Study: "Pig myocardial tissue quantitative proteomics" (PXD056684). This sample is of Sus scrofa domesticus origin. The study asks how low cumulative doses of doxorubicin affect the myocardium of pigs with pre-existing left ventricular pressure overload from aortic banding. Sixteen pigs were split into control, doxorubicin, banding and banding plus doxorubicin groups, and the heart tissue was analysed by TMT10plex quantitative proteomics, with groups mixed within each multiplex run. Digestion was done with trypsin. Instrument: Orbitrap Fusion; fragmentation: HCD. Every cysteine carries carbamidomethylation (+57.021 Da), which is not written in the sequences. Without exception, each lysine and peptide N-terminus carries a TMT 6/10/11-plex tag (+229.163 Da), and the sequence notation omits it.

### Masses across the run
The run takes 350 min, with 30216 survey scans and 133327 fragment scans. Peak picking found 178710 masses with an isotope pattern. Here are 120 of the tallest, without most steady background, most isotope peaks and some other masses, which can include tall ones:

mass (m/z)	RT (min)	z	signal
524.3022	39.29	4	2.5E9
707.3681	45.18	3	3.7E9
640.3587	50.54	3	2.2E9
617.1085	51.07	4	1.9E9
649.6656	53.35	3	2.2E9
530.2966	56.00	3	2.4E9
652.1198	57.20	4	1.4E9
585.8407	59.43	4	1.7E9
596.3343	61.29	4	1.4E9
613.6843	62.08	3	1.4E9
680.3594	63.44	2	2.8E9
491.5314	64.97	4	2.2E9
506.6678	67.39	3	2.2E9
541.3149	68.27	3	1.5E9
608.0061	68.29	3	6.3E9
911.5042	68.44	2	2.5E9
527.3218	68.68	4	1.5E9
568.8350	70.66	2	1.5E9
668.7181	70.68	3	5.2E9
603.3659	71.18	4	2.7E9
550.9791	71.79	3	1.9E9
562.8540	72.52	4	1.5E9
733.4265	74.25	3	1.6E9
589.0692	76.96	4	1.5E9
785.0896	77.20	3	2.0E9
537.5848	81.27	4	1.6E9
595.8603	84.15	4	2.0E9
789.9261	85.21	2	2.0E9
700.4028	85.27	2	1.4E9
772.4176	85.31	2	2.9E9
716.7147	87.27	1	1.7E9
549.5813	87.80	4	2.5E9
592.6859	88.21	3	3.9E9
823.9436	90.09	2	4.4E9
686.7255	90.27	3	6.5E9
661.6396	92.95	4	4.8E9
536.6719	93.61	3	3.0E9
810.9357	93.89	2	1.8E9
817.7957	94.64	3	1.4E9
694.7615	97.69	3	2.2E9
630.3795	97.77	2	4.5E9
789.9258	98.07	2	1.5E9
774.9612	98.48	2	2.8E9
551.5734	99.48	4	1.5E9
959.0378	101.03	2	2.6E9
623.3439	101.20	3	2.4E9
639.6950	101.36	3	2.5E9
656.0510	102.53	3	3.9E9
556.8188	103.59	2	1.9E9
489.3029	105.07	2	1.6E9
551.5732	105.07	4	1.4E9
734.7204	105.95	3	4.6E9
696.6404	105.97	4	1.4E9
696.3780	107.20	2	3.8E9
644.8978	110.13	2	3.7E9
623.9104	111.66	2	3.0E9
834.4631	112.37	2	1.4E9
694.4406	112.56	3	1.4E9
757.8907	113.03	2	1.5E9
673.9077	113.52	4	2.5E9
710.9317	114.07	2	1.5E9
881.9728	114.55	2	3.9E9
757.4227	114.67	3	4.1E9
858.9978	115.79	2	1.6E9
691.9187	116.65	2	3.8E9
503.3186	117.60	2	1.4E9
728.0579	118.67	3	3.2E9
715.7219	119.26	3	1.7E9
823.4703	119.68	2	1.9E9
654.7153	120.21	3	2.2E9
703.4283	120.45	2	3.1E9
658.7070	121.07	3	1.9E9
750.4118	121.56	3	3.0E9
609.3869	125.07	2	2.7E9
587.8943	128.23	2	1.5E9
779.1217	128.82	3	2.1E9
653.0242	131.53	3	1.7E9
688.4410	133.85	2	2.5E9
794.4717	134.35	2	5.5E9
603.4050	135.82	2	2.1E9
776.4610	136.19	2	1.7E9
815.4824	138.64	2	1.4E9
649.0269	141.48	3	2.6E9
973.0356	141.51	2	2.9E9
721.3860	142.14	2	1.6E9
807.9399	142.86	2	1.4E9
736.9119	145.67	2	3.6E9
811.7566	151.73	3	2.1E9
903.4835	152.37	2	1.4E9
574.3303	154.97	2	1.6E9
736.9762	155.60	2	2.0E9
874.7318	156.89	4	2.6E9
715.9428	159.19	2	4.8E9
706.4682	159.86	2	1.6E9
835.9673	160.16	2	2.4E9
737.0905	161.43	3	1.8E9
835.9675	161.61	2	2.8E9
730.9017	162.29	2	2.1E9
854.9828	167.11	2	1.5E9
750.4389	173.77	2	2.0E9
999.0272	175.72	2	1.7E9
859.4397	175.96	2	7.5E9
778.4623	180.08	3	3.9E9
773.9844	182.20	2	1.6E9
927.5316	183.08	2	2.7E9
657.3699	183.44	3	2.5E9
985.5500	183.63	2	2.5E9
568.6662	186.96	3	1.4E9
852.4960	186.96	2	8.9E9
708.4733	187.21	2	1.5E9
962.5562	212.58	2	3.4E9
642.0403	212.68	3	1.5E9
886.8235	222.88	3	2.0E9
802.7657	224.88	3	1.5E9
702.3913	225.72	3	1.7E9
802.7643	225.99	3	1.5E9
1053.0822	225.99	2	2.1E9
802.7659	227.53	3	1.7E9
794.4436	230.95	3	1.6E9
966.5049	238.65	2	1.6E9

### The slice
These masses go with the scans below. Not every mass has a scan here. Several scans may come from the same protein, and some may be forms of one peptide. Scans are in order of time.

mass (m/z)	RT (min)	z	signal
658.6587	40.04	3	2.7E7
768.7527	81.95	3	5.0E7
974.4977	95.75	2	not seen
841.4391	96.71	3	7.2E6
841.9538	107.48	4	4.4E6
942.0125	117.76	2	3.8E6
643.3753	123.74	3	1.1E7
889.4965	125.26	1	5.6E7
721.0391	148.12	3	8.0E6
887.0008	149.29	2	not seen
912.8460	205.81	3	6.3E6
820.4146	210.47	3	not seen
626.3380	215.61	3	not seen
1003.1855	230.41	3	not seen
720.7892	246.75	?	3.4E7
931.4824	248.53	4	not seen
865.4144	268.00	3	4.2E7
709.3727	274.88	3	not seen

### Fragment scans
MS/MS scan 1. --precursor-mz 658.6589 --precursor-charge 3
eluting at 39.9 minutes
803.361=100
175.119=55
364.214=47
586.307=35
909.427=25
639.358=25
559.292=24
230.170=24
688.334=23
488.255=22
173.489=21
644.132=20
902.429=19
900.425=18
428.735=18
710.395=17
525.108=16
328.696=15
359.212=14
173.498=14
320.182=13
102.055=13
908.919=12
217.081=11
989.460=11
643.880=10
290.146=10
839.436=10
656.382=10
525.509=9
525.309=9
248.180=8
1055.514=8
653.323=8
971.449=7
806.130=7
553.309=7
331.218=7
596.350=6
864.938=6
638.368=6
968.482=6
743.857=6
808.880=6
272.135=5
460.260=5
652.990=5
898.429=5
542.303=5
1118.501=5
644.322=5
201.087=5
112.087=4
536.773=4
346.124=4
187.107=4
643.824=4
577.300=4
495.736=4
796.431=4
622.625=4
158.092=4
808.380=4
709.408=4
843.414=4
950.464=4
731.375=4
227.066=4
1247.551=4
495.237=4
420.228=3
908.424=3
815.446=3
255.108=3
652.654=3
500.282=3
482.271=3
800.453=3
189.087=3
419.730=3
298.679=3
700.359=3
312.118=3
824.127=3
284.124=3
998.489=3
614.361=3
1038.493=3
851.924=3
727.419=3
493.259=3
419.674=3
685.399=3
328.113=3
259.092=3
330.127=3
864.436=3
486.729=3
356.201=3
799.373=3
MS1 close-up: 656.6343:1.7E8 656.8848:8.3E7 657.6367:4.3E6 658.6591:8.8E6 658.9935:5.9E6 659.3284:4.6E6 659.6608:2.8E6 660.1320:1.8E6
First choice: no peptide assigned

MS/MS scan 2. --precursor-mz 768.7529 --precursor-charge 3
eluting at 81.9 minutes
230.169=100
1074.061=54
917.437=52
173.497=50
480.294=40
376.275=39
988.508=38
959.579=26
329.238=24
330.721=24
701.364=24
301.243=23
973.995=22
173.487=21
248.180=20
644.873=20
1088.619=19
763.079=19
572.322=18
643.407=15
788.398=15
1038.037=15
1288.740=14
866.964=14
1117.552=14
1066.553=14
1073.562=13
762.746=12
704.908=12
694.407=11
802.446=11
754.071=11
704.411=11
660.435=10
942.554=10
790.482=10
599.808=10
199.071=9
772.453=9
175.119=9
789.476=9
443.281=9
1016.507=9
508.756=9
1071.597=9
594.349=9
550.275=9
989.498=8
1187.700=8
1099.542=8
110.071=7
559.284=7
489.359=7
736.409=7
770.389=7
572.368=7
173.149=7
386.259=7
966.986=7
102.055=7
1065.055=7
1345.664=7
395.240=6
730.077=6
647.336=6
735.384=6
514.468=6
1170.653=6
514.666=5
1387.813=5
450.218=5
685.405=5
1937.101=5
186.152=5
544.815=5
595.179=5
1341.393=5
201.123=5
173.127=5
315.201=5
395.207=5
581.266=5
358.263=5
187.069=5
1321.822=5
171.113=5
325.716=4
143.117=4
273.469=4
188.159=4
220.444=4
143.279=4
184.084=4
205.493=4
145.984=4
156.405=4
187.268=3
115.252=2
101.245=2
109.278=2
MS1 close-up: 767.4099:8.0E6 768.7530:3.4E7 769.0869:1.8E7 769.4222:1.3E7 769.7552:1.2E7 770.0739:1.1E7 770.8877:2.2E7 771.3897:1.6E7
First choice: VGGEESEVTVEGLEAGRK - 99%
From: Tenascin-X (A0A8D1Y3U0)
Assignments: 376.28 -> y1, 660.44 -> y4, 330.72 -> y4++, 789.48 -> y5, 395.24 -> y5++, 959.58 -> y7, 480.29 -> y7++, 1088.62 -> y8, 544.82 -> y8++, 1187.70 -> y9, 594.35 -> y9++, 1288.74 -> y10, 644.87 -> y10++, 1387.81 -> y11, 694.41 -> y11++, 802.45 -> y13++, 866.96 -> y14++, 988.51 -> y17++, 329.24 -> b1, 386.26 -> b2, 443.28 -> b3, 572.32 -> b4, 701.36 -> b5, 788.40 -> b6, 917.44 -> b7, 1016.51 -> b8, 1117.55 -> b9, 1345.66 -> b11, 572.37 -> y3-NH3, 643.41 -> y4-NH3, 772.45 -> y5-NH3, 942.55 -> y7-NH3, 1071.60 -> y8-NH3, 685.41 -> y11-H2O++, 770.39 -> b6-H2O, 1099.54 -> b9-H2O, 301.24 -> a1, 358.26 -> a2, 762.75 -> prec-H2O+++, 763.08 -> prec-NH3+++, 143.12 -> GL-CO internal, 171.11 -> GL internal, 173.13 -> VT-CO internal, 187.07 -> GE internal, 201.12 -> VT internal, 102.06 -> Imm-E, 230.17 -> cleaved tag

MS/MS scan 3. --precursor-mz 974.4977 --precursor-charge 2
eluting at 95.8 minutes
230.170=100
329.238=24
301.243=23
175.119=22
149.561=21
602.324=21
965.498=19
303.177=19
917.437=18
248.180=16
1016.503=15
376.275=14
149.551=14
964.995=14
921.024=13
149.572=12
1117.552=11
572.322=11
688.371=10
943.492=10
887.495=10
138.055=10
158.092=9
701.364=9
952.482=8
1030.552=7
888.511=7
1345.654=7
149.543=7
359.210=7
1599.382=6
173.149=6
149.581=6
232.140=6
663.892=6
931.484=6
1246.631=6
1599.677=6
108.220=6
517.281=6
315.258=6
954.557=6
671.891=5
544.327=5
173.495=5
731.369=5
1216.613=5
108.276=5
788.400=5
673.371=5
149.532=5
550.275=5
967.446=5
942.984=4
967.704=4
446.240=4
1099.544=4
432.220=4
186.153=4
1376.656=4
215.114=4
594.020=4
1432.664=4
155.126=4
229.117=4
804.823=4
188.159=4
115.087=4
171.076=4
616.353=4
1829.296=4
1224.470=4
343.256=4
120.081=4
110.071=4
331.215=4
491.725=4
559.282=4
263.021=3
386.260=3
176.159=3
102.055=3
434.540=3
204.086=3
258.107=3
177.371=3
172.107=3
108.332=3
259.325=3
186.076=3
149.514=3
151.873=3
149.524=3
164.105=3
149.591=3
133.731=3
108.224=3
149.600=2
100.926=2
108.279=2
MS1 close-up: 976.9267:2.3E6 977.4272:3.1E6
First choice: VGGEESEVTVEGLEAGR selected as M+1 - 99%
From: Tenascin-X (A0A8D1Y3U0)
Assignments: 175.12 -> y1, 232.14 -> y2, 303.18 -> y3, 432.22 -> y4, 602.32 -> y6, 731.37 -> y7, 931.48 -> y9, 1030.55 -> y10, 1246.63 -> y12, 329.24 -> b1, 386.26 -> b2, 572.32 -> b4, 701.36 -> b5, 788.40 -> b6, 917.44 -> b7, 1016.50 -> b8, 1117.55 -> b9, 1216.61 -> b10, 1345.65 -> b11, 158.09 -> y1-NH3, 215.11 -> y2-NH3, 1099.54 -> b9-H2O, 301.24 -> a1, 544.33 -> a4, 673.37 -> a5, 965.00 -> prec-H2O++, 258.11 -> EAG internal, 102.06 -> Imm-E, 230.17 -> cleaved tag, 965.50 -> prec-H2O++ 13C

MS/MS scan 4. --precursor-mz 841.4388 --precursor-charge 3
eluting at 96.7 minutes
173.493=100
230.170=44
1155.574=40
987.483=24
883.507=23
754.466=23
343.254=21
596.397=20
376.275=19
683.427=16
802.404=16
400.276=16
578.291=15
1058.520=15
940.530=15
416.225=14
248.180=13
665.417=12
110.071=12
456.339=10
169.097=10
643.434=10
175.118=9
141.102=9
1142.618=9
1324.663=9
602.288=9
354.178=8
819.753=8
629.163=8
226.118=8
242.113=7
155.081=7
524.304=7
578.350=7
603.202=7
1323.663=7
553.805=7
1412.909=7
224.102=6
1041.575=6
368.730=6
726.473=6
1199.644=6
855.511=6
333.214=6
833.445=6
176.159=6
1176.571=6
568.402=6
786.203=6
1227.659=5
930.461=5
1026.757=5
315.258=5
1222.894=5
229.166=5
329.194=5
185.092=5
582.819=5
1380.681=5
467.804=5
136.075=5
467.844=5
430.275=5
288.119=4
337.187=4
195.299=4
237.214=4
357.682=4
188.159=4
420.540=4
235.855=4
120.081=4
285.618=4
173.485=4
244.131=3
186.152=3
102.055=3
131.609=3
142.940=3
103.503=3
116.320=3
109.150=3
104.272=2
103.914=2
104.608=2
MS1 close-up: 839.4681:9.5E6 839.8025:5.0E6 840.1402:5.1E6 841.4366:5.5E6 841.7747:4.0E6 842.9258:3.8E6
First choice: LGPVSAEGTTGPAPAGQSLGESGPR - 99%
From: Tenascin-X (A0A8D1Y3U0)
Assignments: 175.12 -> y1, 329.19 -> y3, 416.23 -> y4, 602.29 -> y6, 802.40 -> y8, 930.46 -> y9, 987.48 -> y10, 1058.52 -> y11, 1155.57 -> y12, 578.29 -> y12++, 1323.66 -> y14, 1380.68 -> y15, 343.25 -> b1, 400.28 -> b2, 596.40 -> b4, 683.43 -> b5, 754.47 -> b6, 883.51 -> b7, 940.53 -> b8, 1041.58 -> b9, 1142.62 -> b10, 1199.64 -> b11, 665.42 -> b5-H2O, 315.26 -> a1, 568.40 -> a4, 726.47 -> a6, 855.51 -> a7, 141.10 -> PA-CO internal, 155.08 -> GP internal, 169.10 -> PA internal, 224.10 -> SGP-H2O internal, 226.12 -> GPA internal, 242.11 -> SGP internal, 288.12 -> SAE internal, 337.19 -> PAPA internal, 354.18 -> PAGQ internal, 102.06 -> Imm-E, 230.17 -> cleaved tag, 1324.66 -> y14 13C

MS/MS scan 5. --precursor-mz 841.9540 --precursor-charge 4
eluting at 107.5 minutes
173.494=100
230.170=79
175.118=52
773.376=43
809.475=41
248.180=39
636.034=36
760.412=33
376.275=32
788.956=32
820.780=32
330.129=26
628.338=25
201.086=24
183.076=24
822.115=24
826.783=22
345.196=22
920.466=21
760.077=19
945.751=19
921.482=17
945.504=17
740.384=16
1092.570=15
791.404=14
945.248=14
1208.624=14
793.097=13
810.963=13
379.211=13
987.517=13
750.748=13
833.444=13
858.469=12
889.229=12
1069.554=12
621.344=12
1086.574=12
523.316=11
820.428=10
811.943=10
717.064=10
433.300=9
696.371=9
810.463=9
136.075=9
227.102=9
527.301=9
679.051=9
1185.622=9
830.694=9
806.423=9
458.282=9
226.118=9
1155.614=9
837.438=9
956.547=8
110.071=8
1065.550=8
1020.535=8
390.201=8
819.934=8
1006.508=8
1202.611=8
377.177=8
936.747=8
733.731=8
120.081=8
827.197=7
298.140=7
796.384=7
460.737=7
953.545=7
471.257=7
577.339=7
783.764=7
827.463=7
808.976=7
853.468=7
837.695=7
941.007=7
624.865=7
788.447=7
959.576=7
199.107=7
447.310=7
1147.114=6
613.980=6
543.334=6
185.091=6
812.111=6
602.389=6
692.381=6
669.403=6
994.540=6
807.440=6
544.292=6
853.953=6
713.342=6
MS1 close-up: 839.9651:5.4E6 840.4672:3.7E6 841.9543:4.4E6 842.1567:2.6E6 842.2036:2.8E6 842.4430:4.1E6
First choice: DAQGRPQVVPVKGDENEVTIPGLESDR selected as M+1 - 99%
From: Tenascin-X (A0A8D1Y3U0)
Assignments: 175.12 -> y1, 377.18 -> y3, 773.38 -> y7, 987.52 -> y9, 1086.57 -> y10, 696.37 -> y17+++, 1092.57 -> y18++, 837.44 -> y21+++, 345.20 -> b1, 544.29 -> b3, 379.21 -> b5++, 953.55 -> b14++, 636.03 -> b14+++, 679.05 -> b15+++, 717.06 -> b16+++, 760.08 -> b17+++, 793.10 -> b18+++, 826.78 -> b19+++, 1069.55 -> y10-NH3, 740.38 -> b5-NH3, 230.17 -> cleaved tag, 760.41 -> b17+++ 13C

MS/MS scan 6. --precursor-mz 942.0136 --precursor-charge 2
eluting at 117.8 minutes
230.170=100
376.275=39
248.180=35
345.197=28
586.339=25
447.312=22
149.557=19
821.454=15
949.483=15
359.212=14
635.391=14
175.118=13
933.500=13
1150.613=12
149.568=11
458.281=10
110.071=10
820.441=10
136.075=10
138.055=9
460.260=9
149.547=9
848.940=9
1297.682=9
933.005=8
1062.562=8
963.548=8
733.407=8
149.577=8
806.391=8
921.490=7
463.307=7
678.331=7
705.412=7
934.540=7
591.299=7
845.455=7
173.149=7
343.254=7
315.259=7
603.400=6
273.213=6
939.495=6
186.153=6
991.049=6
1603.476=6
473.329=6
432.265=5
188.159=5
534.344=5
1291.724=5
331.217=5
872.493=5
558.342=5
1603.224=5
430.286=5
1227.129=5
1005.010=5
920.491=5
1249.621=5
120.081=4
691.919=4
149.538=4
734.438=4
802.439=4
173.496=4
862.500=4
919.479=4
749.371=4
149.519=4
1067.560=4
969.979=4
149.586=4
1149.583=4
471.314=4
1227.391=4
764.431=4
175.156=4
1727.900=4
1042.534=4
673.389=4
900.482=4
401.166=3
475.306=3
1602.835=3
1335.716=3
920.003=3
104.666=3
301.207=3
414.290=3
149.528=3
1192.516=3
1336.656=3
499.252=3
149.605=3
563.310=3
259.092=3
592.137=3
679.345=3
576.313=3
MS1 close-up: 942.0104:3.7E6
First choice: DLQFSEIGETSAK - 99%
From: Tenascin-X (A0A8D1Y3U0)
Assignments: 376.28 -> y1, 447.31 -> y2, 534.34 -> y3, 635.39 -> y4, 764.43 -> y5, 821.45 -> y6, 934.54 -> y7, 1150.61 -> y9, 1297.68 -> y10, 345.20 -> b1, 458.28 -> b2, 586.34 -> b3, 733.41 -> b4, 820.44 -> b5, 949.48 -> b6, 1062.56 -> b7, 430.29 -> a2, 558.34 -> a3, 705.41 -> a4, 921.49 -> a6, 933.01 -> prec-H2O++, 933.50 -> prec-NH3++, 120.08 -> Imm-F, 230.17 -> cleaved tag

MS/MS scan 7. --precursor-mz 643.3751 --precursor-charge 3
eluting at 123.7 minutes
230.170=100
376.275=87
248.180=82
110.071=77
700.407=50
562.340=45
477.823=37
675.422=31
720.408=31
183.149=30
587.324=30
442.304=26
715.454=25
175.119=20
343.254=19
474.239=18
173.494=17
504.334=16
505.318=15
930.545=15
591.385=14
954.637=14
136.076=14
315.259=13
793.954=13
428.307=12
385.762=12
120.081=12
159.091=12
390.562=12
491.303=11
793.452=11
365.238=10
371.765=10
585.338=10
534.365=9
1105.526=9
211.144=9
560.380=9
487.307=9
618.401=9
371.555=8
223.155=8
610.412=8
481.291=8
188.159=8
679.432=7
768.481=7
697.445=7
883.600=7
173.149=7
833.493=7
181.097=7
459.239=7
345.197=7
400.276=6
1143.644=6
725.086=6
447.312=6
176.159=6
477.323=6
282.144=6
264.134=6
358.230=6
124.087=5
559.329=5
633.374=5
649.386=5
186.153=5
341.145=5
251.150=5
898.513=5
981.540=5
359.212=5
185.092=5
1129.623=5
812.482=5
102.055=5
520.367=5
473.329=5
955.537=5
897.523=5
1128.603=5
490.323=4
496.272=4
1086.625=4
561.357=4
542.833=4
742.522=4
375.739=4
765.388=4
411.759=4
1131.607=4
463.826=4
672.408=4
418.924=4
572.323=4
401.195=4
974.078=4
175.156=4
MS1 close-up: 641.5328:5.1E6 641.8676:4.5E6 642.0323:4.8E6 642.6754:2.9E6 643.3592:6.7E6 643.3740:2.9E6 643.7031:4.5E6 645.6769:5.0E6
First choice: LGPISAEGSTAPLEK - 99%
From: Tenascin-X (A0A8D1Y3U0)
Assignments: 376.28 -> y1, 505.32 -> y2, 618.40 -> y3, 715.45 -> y4, 358.23 -> y4++, 343.25 -> b1, 400.28 -> b2, 610.41 -> b4, 697.45 -> b5, 768.48 -> b6, 897.52 -> b7, 487.31 -> y2-H2O, 679.43 -> b5-H2O, 315.26 -> a1, 102.06 -> Imm-E, 230.17 -> cleaved tag
Probably co-isolated: DEILPTTPISEQK [z=3] - 474.24 -> b2, 504.33 -> y2, 587.32 -> b3, 633.37 -> y3, 700.41 -> b4, 720.41 -> y4, 833.49 -> y5, 898.51 -> b6, 930.55 -> y6

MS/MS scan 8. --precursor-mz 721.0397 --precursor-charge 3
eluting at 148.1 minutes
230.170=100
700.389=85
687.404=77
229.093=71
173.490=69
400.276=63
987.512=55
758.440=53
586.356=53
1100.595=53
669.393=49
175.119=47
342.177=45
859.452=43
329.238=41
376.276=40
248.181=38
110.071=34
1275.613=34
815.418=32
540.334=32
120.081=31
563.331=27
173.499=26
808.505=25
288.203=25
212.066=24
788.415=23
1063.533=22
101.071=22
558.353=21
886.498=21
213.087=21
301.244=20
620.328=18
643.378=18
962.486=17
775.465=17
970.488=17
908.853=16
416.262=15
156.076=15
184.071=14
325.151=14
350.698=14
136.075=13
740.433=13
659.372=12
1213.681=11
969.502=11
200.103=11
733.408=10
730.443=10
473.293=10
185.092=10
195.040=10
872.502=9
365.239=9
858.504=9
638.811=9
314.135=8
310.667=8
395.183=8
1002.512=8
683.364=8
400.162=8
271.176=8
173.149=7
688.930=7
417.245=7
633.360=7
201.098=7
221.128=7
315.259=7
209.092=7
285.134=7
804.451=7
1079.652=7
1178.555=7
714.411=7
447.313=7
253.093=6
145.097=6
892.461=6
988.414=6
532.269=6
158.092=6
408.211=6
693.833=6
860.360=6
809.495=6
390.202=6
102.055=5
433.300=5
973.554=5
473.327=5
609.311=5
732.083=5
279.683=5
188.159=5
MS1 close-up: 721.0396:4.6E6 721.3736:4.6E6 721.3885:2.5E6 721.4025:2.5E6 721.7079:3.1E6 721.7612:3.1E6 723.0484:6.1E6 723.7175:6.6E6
First choice: VAWTAQPDTFDHFQLR - 99%
From: Tenascin-X (A0A8D1Y3U0)
Assignments: 175.12 -> y1, 288.20 -> y2, 416.26 -> y3, 563.33 -> y4, 700.39 -> y5, 350.70 -> y5++, 815.42 -> y6, 408.21 -> y6++, 962.49 -> y7, 1063.53 -> y8, 532.27 -> y8++, 1178.56 -> y9, 1275.61 -> y10, 329.24 -> b1, 400.28 -> b2, 586.36 -> b3, 687.40 -> b4, 758.44 -> b5, 886.50 -> b6, 158.09 -> y1-NH3, 271.18 -> y2-NH3, 683.36 -> y5-NH3, 669.39 -> b4-H2O, 740.43 -> b5-H2O, 301.24 -> a1, 730.44 -> a5, 858.50 -> a6, 185.09 -> PD-CO internal, 200.10 -> AQ internal, 213.09 -> PD internal, 253.09 -> DH internal, 285.13 -> HF internal, 314.14 -> PDT internal, 400.16 -> FDH internal, 101.07 -> Imm-Q, 110.07 -> Imm-H, 120.08 -> Imm-F, 230.17 -> cleaved tag

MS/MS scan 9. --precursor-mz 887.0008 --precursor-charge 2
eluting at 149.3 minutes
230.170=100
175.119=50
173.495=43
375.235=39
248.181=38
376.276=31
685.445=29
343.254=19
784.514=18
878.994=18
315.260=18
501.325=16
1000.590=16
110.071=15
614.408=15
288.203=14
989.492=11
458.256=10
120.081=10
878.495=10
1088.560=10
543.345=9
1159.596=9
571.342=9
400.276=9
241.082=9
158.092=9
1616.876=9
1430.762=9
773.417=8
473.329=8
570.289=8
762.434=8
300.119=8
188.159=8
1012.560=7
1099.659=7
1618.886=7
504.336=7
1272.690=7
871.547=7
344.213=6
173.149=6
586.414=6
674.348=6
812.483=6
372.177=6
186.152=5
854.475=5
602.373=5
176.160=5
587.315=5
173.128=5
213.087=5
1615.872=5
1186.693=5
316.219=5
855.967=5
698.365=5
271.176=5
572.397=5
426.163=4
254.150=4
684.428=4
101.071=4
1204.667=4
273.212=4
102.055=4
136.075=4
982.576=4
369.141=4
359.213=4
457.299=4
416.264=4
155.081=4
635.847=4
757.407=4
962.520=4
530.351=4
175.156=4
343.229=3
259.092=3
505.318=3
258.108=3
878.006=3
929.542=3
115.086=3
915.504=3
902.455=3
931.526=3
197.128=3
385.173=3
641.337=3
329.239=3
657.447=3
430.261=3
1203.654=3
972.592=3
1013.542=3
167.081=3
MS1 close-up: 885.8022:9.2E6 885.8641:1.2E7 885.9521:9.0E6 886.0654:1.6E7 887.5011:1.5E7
First choice: LGTLAVSEVSPDSLR - 99%
From: Tenascin-X (A0A8D1Y3U0)
Assignments: 175.12 -> y1, 288.20 -> y2, 375.24 -> y3, 587.32 -> y5, 674.35 -> y6, 773.42 -> y7, 902.46 -> y8, 989.49 -> y9, 1088.56 -> y10, 1159.60 -> y11, 1272.69 -> y12, 1430.76 -> y14, 343.25 -> b1, 400.28 -> b2, 501.33 -> b3, 614.41 -> b4, 685.45 -> b5, 784.51 -> b6, 871.55 -> b7, 1000.59 -> b8, 1099.66 -> b9, 1186.69 -> b10, 158.09 -> y1-NH3, 271.18 -> y2-NH3, 570.29 -> y5-NH3, 982.58 -> b8-H2O, 315.26 -> a1, 473.33 -> a3, 586.41 -> a4, 657.45 -> a5, 972.59 -> a8, 878.01 -> prec-H2O++, 878.50 -> prec-NH3++, 213.09 -> PD internal, 300.12 -> SPD internal, 102.06 -> Imm-E, 230.17 -> cleaved tag, 878.99 -> prec-NH3++ 13C

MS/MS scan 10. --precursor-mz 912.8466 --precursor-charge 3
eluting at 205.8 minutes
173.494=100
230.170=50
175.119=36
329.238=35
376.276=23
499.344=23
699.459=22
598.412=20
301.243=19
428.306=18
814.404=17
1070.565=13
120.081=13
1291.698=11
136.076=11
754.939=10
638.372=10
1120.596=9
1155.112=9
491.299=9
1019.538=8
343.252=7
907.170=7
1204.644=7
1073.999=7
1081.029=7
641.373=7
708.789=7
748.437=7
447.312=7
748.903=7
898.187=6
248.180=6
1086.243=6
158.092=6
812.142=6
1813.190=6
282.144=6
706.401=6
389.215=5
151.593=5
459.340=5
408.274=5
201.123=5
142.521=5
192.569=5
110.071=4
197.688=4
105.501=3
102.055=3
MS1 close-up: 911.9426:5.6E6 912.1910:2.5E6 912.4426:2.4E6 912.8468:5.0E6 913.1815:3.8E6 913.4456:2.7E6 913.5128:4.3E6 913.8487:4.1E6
First choice: VVAVTPTTLELNWLRPQAEVDR - 90%
From: Tenascin-X (A0A8D1Y3U0)
Assignments: 175.12 -> y1, 389.22 -> y3, 814.40 -> y7, 748.90 -> y12++, 1019.54 -> y17++, 1155.11 -> y20++, 1204.64 -> y21++, 329.24 -> b1, 428.31 -> b2, 499.34 -> b3, 598.41 -> b4, 699.46 -> b5, 158.09 -> y1-NH3, 301.24 -> a1, 907.17 -> prec-NH3+++, 102.06 -> Imm-E, 230.17 -> cleaved tag

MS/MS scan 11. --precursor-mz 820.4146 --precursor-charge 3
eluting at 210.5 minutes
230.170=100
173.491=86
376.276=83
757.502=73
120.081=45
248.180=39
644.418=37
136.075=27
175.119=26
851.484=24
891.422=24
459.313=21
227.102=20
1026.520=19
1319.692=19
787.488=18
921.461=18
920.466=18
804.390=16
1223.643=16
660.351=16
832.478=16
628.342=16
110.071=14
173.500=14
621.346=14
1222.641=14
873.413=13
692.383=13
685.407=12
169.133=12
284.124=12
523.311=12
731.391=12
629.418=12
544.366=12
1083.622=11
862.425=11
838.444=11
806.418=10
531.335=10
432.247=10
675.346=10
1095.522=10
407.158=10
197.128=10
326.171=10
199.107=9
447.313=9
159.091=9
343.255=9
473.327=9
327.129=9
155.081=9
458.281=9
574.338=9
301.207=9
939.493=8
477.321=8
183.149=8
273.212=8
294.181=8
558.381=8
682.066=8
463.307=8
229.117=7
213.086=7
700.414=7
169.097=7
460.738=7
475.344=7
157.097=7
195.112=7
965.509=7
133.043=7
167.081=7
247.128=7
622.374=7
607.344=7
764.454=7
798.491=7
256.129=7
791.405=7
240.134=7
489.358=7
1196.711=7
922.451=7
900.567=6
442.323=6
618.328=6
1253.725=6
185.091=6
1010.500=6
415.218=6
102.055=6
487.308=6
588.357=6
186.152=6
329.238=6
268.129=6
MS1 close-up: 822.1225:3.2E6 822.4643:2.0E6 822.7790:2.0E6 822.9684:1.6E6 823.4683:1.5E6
First choice: AMWGESFTPPVSTSFTTGGLR selected as M+1 - 99%
From: Tenascin-X (A0A8D1Y3U0)
Assignments: 175.12 -> y1, 838.44 -> y8, 939.49 -> y9, 1026.52 -> y10, 1222.64 -> y12, 1319.69 -> y13, 660.35 -> y13++, 301.21 -> b1, 432.25 -> b2, 618.33 -> b3, 675.35 -> b4, 804.39 -> b5, 891.42 -> b6, 873.41 -> b6-H2O, 273.21 -> a1, 102.06 -> Imm-E, 120.08 -> Imm-F, 159.09 -> Imm-W, 230.17 -> cleaved tag, 1223.64 -> y12 13C

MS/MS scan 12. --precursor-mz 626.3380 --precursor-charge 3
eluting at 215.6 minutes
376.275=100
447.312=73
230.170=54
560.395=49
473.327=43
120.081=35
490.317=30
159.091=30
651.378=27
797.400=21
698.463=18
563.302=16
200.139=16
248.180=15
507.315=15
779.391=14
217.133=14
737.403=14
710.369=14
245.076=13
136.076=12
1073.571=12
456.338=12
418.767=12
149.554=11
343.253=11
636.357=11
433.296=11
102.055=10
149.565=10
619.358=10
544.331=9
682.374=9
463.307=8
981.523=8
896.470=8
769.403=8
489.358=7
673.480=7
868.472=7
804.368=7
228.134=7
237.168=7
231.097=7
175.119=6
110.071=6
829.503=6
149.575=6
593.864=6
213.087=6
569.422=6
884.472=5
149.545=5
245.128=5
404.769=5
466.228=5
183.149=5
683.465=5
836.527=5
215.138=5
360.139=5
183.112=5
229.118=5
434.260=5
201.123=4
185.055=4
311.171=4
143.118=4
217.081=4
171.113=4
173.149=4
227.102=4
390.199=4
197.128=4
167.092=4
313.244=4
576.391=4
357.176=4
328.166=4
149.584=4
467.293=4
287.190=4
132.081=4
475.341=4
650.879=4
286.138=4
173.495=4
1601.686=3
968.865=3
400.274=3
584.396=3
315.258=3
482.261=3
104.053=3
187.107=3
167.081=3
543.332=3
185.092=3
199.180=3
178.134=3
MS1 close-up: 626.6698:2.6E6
First choice: GFEFSVPFTEMK - 99%
From: Tenascin-X (A0A8D1Y3U0)
Assignments: 376.28 -> y1, 507.32 -> y2, 636.36 -> y3, 737.40 -> y4, 884.47 -> y5, 981.52 -> y6, 287.19 -> b1, 434.26 -> b2, 563.30 -> b3, 710.37 -> b4, 797.40 -> b5, 896.47 -> b6, 482.26 -> y6-H2O++, 779.39 -> b5-H2O, 682.37 -> a4, 769.40 -> a5, 868.47 -> a6, 102.06 -> Imm-E, 104.05 -> Imm-M, 120.08 -> Imm-F, 230.17 -> cleaved tag
Probably co-isolated: LLIEMEDWEGGK [z=3] - 433.30 -> y2, 456.34 -> b2, 490.32 -> y3, 569.42 -> b3, 619.36 -> y4, 698.46 -> b4, 829.50 -> b5, 1073.57 -> b7

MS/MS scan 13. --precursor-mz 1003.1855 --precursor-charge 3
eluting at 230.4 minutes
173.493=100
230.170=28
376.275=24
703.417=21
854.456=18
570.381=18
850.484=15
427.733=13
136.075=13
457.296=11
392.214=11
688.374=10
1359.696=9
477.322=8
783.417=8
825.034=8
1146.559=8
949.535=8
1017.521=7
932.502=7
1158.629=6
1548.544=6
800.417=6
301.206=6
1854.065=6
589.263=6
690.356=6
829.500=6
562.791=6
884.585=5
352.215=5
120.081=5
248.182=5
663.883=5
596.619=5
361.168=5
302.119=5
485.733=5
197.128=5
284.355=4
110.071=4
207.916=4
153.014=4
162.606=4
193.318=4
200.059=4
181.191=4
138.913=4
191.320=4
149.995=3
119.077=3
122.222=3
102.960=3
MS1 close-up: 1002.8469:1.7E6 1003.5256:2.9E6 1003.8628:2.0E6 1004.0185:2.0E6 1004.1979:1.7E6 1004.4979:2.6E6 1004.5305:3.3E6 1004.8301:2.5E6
First choice: APGNVDAYEIQFIPTTEGVSPPFTAR selected as M+1 - 90%
From: Tenascin-X (A0A8D1Y3U0)
Assignments: 688.37 -> y6, 1359.70 -> y13, 301.21 -> b1, 783.42 -> b6, 854.46 -> b7, 1017.52 -> b8, 1146.56 -> b9, 120.08 -> Imm-F, 136.08 -> Imm-Y, 230.17 -> cleaved tag

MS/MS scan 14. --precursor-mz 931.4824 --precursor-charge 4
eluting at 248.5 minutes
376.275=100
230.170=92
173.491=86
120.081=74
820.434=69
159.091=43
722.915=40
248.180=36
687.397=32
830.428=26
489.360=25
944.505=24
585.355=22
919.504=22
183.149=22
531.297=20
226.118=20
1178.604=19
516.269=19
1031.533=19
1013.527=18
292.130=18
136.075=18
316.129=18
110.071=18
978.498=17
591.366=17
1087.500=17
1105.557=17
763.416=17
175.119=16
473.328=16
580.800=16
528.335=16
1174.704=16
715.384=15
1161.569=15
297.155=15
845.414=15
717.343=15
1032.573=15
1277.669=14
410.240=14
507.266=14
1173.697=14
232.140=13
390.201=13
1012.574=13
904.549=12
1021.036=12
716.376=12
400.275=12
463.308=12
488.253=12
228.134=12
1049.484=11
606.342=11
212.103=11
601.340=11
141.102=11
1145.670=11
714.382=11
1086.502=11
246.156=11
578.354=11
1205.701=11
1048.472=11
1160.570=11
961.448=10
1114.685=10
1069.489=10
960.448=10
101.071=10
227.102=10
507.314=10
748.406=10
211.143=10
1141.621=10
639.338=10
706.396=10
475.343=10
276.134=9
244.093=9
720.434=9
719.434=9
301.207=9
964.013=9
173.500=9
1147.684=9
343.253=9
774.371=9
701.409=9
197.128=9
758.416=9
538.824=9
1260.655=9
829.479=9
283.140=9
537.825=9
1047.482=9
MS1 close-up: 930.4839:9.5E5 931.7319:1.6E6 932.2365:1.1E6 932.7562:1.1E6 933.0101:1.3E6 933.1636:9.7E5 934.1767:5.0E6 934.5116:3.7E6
First choice: VAQGPFDSFVVQYQDADGQPQALLVGGDQSK - 99%
From: Tenascin-X (A0A8D1Y3U0)
Assignments: 376.28 -> y1, 463.31 -> y2, 591.37 -> y3, 706.40 -> y4, 763.42 -> y5, 820.43 -> y6, 919.50 -> y7, 1145.67 -> y9, 400.28 -> b2, 528.34 -> b3, 585.36 -> b4, 829.48 -> b6, 944.51 -> b7, 1031.53 -> b8, 1178.60 -> b9, 1277.67 -> b10, 1013.53 -> b8-H2O, 1161.57 -> b9-NH3, 1260.66 -> b10-NH3, 244.09 -> ADG internal, 283.14 -> QGP internal, 297.16 -> PQA internal, 410.24 -> PQAL internal, 101.07 -> Imm-Q, 120.08 -> Imm-F, 136.08 -> Imm-Y, 230.17 -> cleaved tag

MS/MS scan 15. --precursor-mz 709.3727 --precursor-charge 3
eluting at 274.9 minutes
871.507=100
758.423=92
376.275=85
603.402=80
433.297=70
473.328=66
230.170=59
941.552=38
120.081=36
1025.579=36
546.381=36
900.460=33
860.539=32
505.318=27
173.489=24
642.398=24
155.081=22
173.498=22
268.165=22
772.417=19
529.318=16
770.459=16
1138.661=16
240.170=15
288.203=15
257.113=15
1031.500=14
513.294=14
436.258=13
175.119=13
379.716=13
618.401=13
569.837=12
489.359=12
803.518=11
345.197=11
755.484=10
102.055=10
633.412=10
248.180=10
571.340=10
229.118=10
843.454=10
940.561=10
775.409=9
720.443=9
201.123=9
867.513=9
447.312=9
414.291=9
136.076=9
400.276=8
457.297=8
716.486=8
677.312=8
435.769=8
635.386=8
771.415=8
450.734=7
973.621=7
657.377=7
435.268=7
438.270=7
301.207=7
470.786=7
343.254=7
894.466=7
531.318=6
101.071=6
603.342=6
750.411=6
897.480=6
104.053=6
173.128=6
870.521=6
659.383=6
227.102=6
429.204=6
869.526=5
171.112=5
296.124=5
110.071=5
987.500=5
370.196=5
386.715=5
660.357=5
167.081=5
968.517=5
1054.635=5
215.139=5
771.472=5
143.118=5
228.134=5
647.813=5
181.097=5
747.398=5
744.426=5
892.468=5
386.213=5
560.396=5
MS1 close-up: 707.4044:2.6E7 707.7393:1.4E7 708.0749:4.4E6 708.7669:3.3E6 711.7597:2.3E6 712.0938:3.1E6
First choice: LNWEAPSEAFDSFLLR selected as M+2 - 90%
From: Tenascin-X (A0A8D1Y3U0)
Assignments: 175.12 -> y1, 288.20 -> y2, 635.39 -> y5, 750.41 -> y6, 897.48 -> y7, 968.52 -> y8, 343.25 -> b1, 457.30 -> b2, 772.42 -> b4, 843.45 -> b5, 744.43 -> a4, 102.06 -> Imm-E, 120.08 -> Imm-F, 230.17 -> cleaved tag
Probably co-isolated: NVQAEEMVEFSSGLK [z=3] - 376.28 -> y1, 489.36 -> y2, 546.38 -> y3, 571.34 -> b3, 633.41 -> y4, 720.44 -> y5, 771.42 -> b5, 867.51 -> y6, 900.46 -> b6, 1031.50 -> b7

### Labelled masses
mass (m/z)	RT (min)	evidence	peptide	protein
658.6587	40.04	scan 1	unknown	-
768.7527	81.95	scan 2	VGGEESEVTVEGLEAGRK	Tenascin-X (A0A8D1Y3U0)
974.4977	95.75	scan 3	VGGEESEVTVEGLEAGR selected as M+1	Tenascin-X (A0A8D1Y3U0)
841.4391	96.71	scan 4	LGPVSAEGTTGPAPAGQSLGESGPR	Tenascin-X (A0A8D1Y3U0)
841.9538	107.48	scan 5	DAQGRPQVVPVKGDENEVTIPGLESDR selected as M+1	Tenascin-X (A0A8D1Y3U0)
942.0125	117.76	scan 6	DLQFSEIGETSAK	Tenascin-X (A0A8D1Y3U0)
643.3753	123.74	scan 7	LGPISAEGSTAPLEK	Tenascin-X (A0A8D1Y3U0)
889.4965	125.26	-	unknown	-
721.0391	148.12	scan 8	VAWTAQPDTFDHFQLR	Tenascin-X (A0A8D1Y3U0)
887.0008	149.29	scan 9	LGTLAVSEVSPDSLR	Tenascin-X (A0A8D1Y3U0)
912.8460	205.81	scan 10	VVAVTPTTLELNWLRPQAEVDR	Tenascin-X (A0A8D1Y3U0)
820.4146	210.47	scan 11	AMWGESFTPPVSTSFTTGGLR selected as M+1	Tenascin-X (A0A8D1Y3U0)
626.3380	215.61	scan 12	GFEFSVPFTEMK	Tenascin-X (A0A8D1Y3U0)
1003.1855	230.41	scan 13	APGNVDAYEIQFIPTTEGVSPPFTAR selected as M+1	Tenascin-X (A0A8D1Y3U0)
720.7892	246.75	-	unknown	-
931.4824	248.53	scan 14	VAQGPFDSFVVQYQDADGQPQALLVGGDQSK	Tenascin-X (A0A8D1Y3U0)
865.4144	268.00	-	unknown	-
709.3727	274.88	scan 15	LNWEAPSEAFDSFLLR selected as M+2	Tenascin-X (A0A8D1Y3U0)

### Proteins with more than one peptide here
- Scans 2, 3, 4, 5, 6, 7, 8, 9, 10, 11, 12, 13, 14 and 15: 14 peptides of Tenascin-X (A0A8D1Y3U0). These scans cover residues 765-790, 841-862, 1226-1241, 1543-1569, 1674-1691, 3262-3276, 3392-3406, 3411-3441, 3466-3490, 3506-3521, 3594-3606, 3836-3856 and 4053-4064 of its 4077 residues.